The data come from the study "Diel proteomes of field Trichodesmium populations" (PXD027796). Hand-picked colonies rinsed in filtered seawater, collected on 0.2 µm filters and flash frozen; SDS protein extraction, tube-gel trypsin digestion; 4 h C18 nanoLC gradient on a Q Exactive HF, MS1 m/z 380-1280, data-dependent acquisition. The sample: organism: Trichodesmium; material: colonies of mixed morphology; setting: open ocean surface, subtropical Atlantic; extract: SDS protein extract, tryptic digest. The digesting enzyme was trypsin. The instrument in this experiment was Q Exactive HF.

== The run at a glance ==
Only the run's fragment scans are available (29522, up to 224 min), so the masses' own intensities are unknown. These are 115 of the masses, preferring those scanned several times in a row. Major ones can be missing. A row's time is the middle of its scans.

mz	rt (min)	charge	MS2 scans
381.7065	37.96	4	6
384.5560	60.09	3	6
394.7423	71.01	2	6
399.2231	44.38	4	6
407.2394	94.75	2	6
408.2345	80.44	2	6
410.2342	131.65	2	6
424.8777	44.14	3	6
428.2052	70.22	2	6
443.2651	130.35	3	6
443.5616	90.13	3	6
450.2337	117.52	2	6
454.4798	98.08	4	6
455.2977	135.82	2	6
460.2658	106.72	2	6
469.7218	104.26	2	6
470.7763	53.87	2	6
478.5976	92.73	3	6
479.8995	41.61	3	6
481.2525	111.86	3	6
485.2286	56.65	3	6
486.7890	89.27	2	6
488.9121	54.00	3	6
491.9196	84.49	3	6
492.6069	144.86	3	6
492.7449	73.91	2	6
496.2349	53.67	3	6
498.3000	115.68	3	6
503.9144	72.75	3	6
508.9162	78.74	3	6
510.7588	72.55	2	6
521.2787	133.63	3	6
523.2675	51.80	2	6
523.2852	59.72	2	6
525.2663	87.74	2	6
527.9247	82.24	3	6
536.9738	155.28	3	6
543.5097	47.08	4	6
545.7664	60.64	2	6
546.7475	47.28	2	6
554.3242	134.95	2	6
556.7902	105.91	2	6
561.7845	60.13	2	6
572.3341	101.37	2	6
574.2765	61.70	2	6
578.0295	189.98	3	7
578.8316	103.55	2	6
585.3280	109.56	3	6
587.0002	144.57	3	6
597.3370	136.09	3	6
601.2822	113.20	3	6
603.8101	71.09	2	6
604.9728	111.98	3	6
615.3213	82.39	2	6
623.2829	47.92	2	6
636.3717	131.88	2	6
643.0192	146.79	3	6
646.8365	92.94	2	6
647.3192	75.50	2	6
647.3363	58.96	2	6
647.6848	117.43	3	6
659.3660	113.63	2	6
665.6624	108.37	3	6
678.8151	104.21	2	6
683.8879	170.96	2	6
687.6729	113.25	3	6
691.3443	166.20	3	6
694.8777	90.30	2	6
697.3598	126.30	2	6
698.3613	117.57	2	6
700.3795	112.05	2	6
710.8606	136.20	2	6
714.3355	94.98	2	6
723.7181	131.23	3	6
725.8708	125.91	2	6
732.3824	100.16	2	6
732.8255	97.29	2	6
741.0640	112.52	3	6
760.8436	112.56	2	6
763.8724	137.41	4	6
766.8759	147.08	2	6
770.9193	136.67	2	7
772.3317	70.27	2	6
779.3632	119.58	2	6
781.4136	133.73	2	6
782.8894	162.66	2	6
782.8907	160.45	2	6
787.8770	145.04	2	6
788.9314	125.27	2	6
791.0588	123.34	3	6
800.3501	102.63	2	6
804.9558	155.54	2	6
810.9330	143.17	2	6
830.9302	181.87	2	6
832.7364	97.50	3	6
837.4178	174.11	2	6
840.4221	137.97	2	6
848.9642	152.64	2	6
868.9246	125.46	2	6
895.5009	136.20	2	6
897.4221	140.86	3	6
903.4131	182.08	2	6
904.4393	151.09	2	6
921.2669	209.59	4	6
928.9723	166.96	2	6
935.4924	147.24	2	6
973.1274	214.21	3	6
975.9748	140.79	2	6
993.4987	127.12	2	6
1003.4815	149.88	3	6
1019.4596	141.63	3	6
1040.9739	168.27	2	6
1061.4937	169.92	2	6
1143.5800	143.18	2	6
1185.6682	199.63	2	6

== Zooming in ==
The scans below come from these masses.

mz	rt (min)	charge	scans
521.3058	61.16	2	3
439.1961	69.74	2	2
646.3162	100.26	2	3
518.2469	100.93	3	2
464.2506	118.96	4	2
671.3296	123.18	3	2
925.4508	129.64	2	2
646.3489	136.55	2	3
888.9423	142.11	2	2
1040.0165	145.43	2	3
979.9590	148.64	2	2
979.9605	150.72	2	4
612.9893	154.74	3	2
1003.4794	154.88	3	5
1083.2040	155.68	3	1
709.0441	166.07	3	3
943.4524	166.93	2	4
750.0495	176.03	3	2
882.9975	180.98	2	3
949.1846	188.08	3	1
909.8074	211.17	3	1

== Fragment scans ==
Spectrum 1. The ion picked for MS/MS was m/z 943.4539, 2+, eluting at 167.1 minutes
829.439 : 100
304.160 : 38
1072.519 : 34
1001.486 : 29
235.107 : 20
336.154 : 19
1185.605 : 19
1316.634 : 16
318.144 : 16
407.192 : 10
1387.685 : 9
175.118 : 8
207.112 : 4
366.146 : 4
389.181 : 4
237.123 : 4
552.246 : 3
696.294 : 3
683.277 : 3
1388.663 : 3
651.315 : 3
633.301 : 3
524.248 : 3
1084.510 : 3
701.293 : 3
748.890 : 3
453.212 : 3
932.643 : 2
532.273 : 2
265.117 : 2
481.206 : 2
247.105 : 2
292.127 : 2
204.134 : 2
Sequence: YATYAMLAGDPSILDER (prob. 99%)
Matched peaks:
175.118,y1
207.112,a2
235.107,b2
237.123,int(TY-CO)
247.105,int(TY-H2O)
265.117,int(TY)
304.160,y2
318.144,b3-H2O
336.154,b3
366.146,int(YAM)
407.192,int(ATYA)
481.206,b4-H2O
532.273,y4
552.246,b5-H2O
683.277,b6-H2O
701.293,b6
829.439,y7
1001.486,y9
1072.519,y10
1185.605,y11
1387.685,y13

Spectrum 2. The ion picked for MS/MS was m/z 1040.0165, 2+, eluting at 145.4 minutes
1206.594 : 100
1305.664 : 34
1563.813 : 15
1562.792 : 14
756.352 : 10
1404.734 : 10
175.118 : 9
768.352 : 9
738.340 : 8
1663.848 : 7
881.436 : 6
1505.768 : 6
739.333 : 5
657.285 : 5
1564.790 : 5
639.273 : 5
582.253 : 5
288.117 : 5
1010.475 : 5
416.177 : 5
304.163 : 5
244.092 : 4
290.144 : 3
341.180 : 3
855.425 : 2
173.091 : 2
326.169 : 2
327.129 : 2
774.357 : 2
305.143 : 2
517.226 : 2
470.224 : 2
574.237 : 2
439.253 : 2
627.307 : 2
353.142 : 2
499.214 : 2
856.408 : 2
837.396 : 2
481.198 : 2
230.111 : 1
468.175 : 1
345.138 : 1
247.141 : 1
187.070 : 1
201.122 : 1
Sequence: TVDQ(deam)AGTVVPVEISVYEDR as its M+1 isotope (prob. 85%)
Matched peaks:
175.118,y1
201.122,b2
230.111,int(AGT)
290.144,y2
326.169,int(PVE)
439.253,int(PVEI)
582.253,y4
768.352,y6
881.436,y7
1010.475,y8
1206.594,y10
1305.664,y11
1404.734,y12
1505.768,y13
1562.792,y14

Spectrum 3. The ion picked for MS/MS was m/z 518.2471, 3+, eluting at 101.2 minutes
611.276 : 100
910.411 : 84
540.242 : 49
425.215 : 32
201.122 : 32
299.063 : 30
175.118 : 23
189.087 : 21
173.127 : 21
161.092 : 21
Sequence: TSYYKDLAADYSR (prob. 99%)
Matched peaks:
161.092,a2
175.118,y1
189.087,b2
425.215,y3
540.242,y4
611.276,y5
910.411,y8

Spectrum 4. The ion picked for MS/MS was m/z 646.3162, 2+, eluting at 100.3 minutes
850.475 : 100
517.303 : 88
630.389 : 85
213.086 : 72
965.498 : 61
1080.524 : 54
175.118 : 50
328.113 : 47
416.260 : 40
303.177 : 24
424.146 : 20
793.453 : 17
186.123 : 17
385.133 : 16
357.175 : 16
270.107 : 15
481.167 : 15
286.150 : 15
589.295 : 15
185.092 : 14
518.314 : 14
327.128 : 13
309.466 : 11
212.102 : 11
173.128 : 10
Sequence: GGPDDGYLTIQR (prob. 99%)
Matched peaks:
175.118,y1
185.092,int(PD-CO)
212.102,b3
213.086,int(PD)
270.107,int(GPD)
286.150,y2-NH3
303.177,y2
327.128,b4
328.113,int(PDD)
385.133,int(GPDD)
416.260,y3
424.146,b5-H2O
481.167,b6-H2O
517.303,y4
589.295,y10(2+)
630.389,y5
793.453,y6
850.475,y7
965.498,y8
1080.524,y9

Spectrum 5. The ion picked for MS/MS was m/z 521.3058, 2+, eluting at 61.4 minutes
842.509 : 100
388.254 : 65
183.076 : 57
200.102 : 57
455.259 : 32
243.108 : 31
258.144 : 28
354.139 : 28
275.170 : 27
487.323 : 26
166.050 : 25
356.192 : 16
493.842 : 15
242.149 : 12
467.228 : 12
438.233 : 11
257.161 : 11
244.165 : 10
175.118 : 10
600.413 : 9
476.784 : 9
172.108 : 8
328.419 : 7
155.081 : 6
Sequence: AQGGQLVLQK (prob. 99%)
Matched peaks:
172.108,a2
183.076,b2-NH3
200.102,b2
242.149,int(QL)
243.108,int(QGG)
257.161,y2-H2O
258.144,y2-NH3
275.170,y2
356.192,int(GGQL)
388.254,y3
487.323,y4
600.413,y5
842.509,y8

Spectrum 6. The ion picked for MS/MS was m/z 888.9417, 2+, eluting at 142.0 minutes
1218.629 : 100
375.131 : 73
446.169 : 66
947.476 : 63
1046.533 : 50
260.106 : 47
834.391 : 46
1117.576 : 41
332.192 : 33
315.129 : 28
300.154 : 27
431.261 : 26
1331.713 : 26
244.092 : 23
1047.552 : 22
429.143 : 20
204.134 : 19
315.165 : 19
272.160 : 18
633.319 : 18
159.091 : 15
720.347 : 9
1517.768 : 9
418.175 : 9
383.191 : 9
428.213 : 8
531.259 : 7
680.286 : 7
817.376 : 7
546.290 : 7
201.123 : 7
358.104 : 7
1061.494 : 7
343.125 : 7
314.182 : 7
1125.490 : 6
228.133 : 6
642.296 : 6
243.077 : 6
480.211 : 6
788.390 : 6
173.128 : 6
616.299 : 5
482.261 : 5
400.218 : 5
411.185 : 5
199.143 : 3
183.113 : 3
Sequence: MQDAITAVINSSDVQGK (prob. 99%)
Matched peaks:
204.134,y2
228.133,int(IN)
243.077,b2-NH3
244.092,int(QD)
260.106,b2
272.160,int(TAV)
300.154,int(DAI)
314.182,y3-H2O
315.129,int(QDA)
315.165,y3-NH3
332.192,y3
358.104,b3-NH3
375.131,b3
418.175,a4
428.213,int(QDAI)
429.143,b4-NH3
431.261,y4
446.169,b4
546.290,y5
633.319,y6
642.296,b6-H2O
720.347,y7
834.391,y8
947.476,y9
1117.576,y11
1218.629,y12
1331.713,y13
1517.768,y15

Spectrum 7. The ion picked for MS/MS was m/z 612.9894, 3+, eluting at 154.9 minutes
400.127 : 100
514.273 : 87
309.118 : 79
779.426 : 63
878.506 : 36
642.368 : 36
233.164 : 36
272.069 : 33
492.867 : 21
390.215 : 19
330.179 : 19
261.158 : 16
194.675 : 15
Sequence: (pyro)-QC(cam)QVLSFIVHKPNQR (prob. 90%)
Matched peaks:
233.164,int(FI-CO)
261.158,int(FI)
272.069,b2
390.215,y6(2+)
400.127,b3
514.273,y4
642.368,y5
779.426,y6
878.506,y7

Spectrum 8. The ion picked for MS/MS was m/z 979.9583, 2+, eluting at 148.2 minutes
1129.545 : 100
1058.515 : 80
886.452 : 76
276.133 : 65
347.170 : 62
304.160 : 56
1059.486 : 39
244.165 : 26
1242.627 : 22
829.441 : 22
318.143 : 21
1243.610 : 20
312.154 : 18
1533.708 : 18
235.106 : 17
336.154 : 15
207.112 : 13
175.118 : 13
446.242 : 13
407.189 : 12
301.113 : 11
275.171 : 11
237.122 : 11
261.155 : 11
Against scan 1, this peptide measures about 73.01 Da heavier. Shared peaks include scan 1's b2, b3, y1 and y2.
Sequence: YATYAM(ox)LAGDPSILD(cam)ER (prob. 55%); else YATYAM(ox)LAGD(cam)PSILDER (prob. 15%)
Matched peaks under the best match:
175.118,y1
207.112,a2
235.106,b2
304.160,y2
318.143,b3-H2O
336.154,b3
407.189,int(ATYA)
886.452,y7
1058.515,y9
1129.545,y10
1242.627,y11

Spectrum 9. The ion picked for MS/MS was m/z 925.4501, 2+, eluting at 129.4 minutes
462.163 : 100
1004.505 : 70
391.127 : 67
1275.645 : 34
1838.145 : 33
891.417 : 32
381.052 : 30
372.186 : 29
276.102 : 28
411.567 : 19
Sequence: M(ox)QDAITAVINSSD(cam)VQGK (prob. 25%); else M(ox)QDAITAVINSSDVQGK(cam) (prob. 10%)
Matched peaks under the best match:
276.102,b2
391.127,b3
462.163,b4
891.417,y8
1004.505,y9
1275.645,y12

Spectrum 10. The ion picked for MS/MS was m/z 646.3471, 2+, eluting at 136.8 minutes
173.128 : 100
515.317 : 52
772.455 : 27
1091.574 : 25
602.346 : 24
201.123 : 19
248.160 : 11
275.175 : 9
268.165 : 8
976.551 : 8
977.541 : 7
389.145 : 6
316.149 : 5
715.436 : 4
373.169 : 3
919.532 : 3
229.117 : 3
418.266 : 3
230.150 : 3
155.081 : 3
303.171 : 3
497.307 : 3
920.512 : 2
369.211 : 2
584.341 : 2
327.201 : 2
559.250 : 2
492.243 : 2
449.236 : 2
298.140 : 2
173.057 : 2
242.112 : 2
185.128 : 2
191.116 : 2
Sequence: no reliable match

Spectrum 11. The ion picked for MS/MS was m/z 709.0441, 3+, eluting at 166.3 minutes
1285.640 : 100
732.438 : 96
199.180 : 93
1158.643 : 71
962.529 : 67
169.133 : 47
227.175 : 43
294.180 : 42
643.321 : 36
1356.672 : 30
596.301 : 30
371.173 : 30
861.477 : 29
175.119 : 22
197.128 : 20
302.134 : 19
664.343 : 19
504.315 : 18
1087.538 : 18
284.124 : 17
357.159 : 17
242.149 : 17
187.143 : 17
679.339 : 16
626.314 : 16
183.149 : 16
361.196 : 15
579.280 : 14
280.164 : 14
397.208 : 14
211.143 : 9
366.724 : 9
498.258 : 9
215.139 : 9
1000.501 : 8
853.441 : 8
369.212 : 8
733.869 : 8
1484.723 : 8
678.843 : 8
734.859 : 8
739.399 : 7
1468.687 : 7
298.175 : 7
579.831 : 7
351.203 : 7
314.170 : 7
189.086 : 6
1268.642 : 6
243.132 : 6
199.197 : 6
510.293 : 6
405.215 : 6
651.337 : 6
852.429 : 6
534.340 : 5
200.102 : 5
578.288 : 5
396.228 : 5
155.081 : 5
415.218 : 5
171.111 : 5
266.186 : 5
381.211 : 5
Sequence: LLEATIQAPTSFNIQHWR (prob. 99%)
Matched peaks:
175.119,y1
199.180,a2
227.175,b2
284.124,int(EAT-H2O)
302.134,int(EAT)
314.170,int(LEA)
361.196,y2
415.218,int(LEAT)
498.258,y3
510.293,b5-H2O
626.314,y4
643.321,y10(2+)
678.843,y11(2+)
733.869,y12-H2O(2+)
739.399,y5
853.441,y6
1000.501,y7
1087.538,y8
1285.640,y10
1356.672,y11
1484.723,y12

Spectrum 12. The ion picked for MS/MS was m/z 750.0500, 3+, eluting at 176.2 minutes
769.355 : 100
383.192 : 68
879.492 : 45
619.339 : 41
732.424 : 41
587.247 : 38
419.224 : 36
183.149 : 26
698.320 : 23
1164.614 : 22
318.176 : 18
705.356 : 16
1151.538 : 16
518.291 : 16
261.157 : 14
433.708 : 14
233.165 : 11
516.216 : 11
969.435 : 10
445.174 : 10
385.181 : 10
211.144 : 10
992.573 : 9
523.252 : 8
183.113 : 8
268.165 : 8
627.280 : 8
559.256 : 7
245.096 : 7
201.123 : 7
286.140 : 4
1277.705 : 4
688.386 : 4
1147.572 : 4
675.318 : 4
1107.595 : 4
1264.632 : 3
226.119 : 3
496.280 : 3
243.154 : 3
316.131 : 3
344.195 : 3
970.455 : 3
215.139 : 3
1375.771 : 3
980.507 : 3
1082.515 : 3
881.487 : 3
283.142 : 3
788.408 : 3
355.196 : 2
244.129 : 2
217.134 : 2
Sequence: VMPM(ox)EQAAPLGDIFITVTGNK (prob. 65%); else VM(ox)PMEQAAPLGDIFITVTGNK (prob. 35%)
Matched peaks under the best match:
244.129,y2-NH3
261.157,y2
268.165,int(PLG)
286.140,int(LGD)
318.176,y3
383.192,int(PLGD)
419.224,y4
518.291,y5
619.339,y6
732.424,y7
879.492,y8
992.573,y9
1107.595,y10
1164.614,y11
1277.705,y12

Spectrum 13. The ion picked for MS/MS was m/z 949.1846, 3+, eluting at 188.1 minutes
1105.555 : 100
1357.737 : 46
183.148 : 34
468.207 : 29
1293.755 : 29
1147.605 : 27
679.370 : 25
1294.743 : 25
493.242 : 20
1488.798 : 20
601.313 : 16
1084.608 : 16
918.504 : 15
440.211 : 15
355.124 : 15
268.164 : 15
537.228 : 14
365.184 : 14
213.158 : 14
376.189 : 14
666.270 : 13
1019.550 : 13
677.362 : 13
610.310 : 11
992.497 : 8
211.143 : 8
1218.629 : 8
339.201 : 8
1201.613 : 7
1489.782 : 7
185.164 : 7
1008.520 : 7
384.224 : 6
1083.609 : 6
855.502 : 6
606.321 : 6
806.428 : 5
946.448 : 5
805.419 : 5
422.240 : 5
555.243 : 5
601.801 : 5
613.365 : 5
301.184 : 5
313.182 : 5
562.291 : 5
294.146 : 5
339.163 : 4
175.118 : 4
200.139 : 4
Sequence: VLNGLKETYNSLGVPIAATVQAIQAM(ox)K (prob. 90%)
Matched peaks:
185.164,a2
213.158,b2
294.146,y2
301.184,y3-CH4SO
313.182,int(QAI)
365.184,y3
384.224,b4
493.242,y4
601.313,b11-H2O(2+)
601.801,b11-NH3(2+)
606.321,y5
610.310,b11(2+)
613.365,y6-CH4SO
677.362,y6
679.370,y13(2+)
805.419,y7
806.428,y7 iso1
855.502,b8
1083.609,y11-CH4SO
1147.605,y11
1201.613,b11-H2O
1357.737,y13
1488.798,b14

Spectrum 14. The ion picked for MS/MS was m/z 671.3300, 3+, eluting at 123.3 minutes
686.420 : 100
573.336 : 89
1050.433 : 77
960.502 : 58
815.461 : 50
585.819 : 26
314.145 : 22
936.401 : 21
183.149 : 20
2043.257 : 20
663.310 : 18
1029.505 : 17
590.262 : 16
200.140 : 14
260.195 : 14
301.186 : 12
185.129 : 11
Sequence: EYRVDN(deam)TGNFELGQQIK (prob. 75%); else EYRVDNTGN(deam)FELGQQIK (prob. 10%)
Matched peaks under the best match:
260.195,y2
314.145,int(GQQ)
573.336,y5
590.262,b10-H2O(2+)
663.310,b5
686.420,y6
815.461,y7
936.401,b8
1050.433,b9

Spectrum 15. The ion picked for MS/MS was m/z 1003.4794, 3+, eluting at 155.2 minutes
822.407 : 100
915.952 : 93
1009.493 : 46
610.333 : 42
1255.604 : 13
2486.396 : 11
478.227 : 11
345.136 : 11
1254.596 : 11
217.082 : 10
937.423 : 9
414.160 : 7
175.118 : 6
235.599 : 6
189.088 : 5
Sequence: SEQSYVLQAGDPPGPEVGFIDPDSGKYR (prob. 90%)
Matched peaks:
175.118,y1
189.088,a2
217.082,b2
345.136,b3
414.160,b4-H2O
478.227,int(QSYV)
610.333,y5
822.407,y7
915.952,y17(2+)
937.423,y8
1254.596,y11
1255.604,y11 iso1

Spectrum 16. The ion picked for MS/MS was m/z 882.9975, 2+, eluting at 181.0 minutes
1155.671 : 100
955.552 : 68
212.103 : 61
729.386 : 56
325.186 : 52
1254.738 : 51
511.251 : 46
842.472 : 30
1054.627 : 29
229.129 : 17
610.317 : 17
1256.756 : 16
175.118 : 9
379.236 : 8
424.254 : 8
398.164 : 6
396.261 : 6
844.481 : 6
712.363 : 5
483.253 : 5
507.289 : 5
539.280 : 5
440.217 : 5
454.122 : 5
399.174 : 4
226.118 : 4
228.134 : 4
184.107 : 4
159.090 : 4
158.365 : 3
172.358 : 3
Sequence: ADPNLVTVILPQSLER (prob. 99%)
Matched peaks:
175.118,y1
184.107,int(PN-CO)
212.103,int(PN)
226.118,int(PQ)
228.134,int(NL)
325.186,int(PNL)
398.164,b4
424.254,int(PNLV)
483.253,a5
511.251,b5
610.317,b6
712.363,y6-NH3
729.386,y6
842.472,y7
955.552,y8
1054.627,y9
1155.671,y10
1254.738,y11

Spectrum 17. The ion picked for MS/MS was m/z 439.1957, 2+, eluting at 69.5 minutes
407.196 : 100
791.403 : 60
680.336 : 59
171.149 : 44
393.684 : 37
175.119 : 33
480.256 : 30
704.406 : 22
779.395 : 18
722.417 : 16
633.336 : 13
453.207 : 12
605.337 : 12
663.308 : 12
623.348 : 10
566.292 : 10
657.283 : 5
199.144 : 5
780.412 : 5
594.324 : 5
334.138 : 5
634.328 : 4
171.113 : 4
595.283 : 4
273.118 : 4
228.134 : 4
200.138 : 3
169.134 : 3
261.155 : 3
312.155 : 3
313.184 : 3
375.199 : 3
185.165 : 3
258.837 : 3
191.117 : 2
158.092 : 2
Sequence: no reliable match

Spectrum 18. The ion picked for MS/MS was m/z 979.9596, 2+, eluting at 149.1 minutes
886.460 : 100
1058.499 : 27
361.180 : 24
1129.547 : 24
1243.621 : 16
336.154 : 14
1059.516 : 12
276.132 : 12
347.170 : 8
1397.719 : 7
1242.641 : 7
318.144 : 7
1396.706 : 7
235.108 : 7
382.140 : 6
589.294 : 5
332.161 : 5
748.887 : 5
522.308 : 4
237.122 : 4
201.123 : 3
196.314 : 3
Sequence: YATYAM(ox)LAGDPSILDE(cam)R (prob. 70%)
Matched peaks:
201.123,int(SI)
235.108,b2
318.144,b3-H2O
332.161,int(AM(ox)L)
336.154,b3
361.180,y2
382.140,int(YAM(ox))
589.294,y4
886.460,y7
1058.499,y9
1129.547,y10
1242.641,y11
1396.706,y13-CH4SO
1397.719,y13-CH4SO iso1

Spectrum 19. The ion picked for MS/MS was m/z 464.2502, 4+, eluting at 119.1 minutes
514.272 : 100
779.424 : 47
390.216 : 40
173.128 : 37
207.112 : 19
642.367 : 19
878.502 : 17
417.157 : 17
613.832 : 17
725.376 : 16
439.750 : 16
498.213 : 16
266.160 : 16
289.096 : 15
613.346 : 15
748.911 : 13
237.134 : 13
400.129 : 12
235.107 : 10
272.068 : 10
Against scan 7, the neutral mass is about 17.03 Da heavier. Shared peaks include scan 7's y4, y5, y6, y6(2+) and y7. Shifted by that mass: scan 7's b2 to 289.096, b3 to 417.157.
Sequence: QC(cam)QVLSFIVHKPNQR (prob. 99%)
Matched peaks:
207.112,int(SF-CO)
235.107,int(SF)
237.134,int(VH)
266.160,int(HK)
272.068,b2-NH3
289.096,b2
390.216,y6(2+)
400.129,b3-NH3
417.157,b3
439.750,y7(2+)
498.213,b4-H2O
514.272,y4
613.346,y10(2+)
642.367,y5
779.424,y6
878.502,y7

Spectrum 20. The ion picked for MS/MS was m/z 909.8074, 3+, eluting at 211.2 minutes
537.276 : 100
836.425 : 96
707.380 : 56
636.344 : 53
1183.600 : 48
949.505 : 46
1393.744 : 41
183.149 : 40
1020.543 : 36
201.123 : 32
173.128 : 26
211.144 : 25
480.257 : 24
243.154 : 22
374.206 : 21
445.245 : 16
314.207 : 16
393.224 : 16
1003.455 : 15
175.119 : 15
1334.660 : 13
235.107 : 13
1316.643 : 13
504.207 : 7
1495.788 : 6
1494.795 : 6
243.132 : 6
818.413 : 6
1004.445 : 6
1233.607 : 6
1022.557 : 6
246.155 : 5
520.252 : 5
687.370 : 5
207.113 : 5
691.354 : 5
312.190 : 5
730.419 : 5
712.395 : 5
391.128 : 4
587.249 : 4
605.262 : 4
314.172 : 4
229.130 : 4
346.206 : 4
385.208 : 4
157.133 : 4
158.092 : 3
Sequence: SLIW(ox)TLNM(ox)ELTPIYAIEAVGSFAR (prob. 70%)
Matched peaks:
158.092,y1-NH3
173.128,a2
175.119,y1
183.149,int(PI-CO)
201.123,b2
207.113,int(YA-CO)
211.144,int(PI)
229.130,y2-NH3
235.107,int(YA)
243.132,int(EL)
246.155,y2
312.190,int(LTP)
314.172,int(AIE)
314.207,b3
374.206,int(PIY)
385.208,int(AIEA)
391.128,int(NM(ox)E)
393.224,y3
445.245,int(PIYA)
480.257,y4
520.252,y5-NH3
537.276,y5
636.344,y6
687.370,int(PIYAIE)
707.380,y7
712.395,b6-H2O
730.419,b6
818.413,y8-H2O
836.425,y8
949.505,y9
1020.543,y10
1183.600,y11
1233.607,b10
1316.643,b11-H2O
1334.660,b11
1393.744,y13
1494.795,y14
1495.788,y14 iso1

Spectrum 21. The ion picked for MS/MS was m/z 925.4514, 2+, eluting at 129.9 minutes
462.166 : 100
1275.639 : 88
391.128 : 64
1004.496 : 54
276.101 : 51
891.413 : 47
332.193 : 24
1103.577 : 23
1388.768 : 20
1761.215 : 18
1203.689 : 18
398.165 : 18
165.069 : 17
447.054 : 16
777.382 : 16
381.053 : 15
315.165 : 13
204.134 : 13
Sequence: M(ox)QDAITAVINSSD(cam)VQGK (prob. 70%)
Matched peaks:
204.134,y2
276.101,b2
315.165,y3-NH3
332.193,y3
391.128,b3
398.165,b4-CH4SO
462.166,b4
777.382,y7
891.413,y8
1004.496,y9
1103.577,y10
1275.639,y12

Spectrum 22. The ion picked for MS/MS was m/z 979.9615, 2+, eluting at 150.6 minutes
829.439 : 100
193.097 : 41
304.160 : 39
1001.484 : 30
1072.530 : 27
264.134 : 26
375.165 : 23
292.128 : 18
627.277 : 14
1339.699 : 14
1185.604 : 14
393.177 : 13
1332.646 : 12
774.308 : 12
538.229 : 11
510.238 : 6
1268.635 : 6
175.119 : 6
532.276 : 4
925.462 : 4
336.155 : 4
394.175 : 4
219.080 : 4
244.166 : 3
Against scan 1, the neutral mass is about 73.02 Da heavier. Shared peaks include scan 1's y1, y2, y4, y7, y9, y10 and y11. Shifted by that mass: that scan's b6 to 774.308.
Sequence: (cam)-YATYAM(ox)LAGDPSILDER (prob. 75%)
Matched peaks:
175.119,y1
193.097,a1
219.080,int(AM(ox))
264.134,a2
292.128,b2
304.160,y2
336.155,int(ATY)
375.165,b3-H2O
393.177,b3
532.276,y4
538.229,b4-H2O
627.277,b5
774.308,b6
829.439,y7
1001.484,y9
1072.530,y10
1185.604,y11
1332.646,y12

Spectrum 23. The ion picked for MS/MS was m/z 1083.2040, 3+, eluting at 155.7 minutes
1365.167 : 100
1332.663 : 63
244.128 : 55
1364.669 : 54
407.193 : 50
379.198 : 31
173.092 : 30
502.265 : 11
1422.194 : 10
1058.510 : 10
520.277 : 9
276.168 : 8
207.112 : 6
Sequence: TAAYIPIQEM(ox)SINRVENPEEVLQSNETR (prob. 90%)
Matched peaks:
173.092,b2
244.128,b3
276.168,y2
379.198,a4
407.193,b4
502.265,b5-H2O
520.277,b5
1058.510,y9-NH3
1332.663,y23-CH4SO(2+)
1364.669,y23(2+)
1365.167,b24(2+)
1422.194,b25(2+)

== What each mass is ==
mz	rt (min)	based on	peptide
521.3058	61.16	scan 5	AQGGQLVLQK
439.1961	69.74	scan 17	no label
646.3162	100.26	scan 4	GGPDDGYLTIQR
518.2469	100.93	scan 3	TSYYKDLAADYSR
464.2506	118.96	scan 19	QC(cam)QVLSFIVHKPNQR
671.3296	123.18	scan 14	EYRVDN(deam)TGNFELGQQIK (uncertain)
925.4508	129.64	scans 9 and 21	M(ox)QDAITAVINSSD(cam)VQGK (uncertain)
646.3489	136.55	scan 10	no label
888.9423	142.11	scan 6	MQDAITAVINSSDVQGK
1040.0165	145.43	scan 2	TVDQ(deam)AGTVVPVEISVYEDR as its M+1 isotope
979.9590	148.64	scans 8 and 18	YATYAM(ox)LAGDPSILDE(cam)R (uncertain)
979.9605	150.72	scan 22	(cam)-YATYAM(ox)LAGDPSILDER (uncertain)
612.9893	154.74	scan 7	(pyro)-QC(cam)QVLSFIVHKPNQR
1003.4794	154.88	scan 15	SEQSYVLQAGDPPGPEVGFIDPDSGKYR
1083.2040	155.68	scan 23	TAAYIPIQEM(ox)SINRVENPEEVLQSNETR
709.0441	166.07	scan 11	LLEATIQAPTSFNIQHWR
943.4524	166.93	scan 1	YATYAMLAGDPSILDER
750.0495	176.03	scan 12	VMPM(ox)EQAAPLGDIFITVTGNK (site uncertain)
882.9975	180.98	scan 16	ADPNLVTVILPQSLER
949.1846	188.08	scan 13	VLNGLKETYNSLGVPIAATVQAIQAM(ox)K
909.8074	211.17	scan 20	SLIW(ox)TLNM(ox)ELTPIYAIEAVGSFAR (uncertain)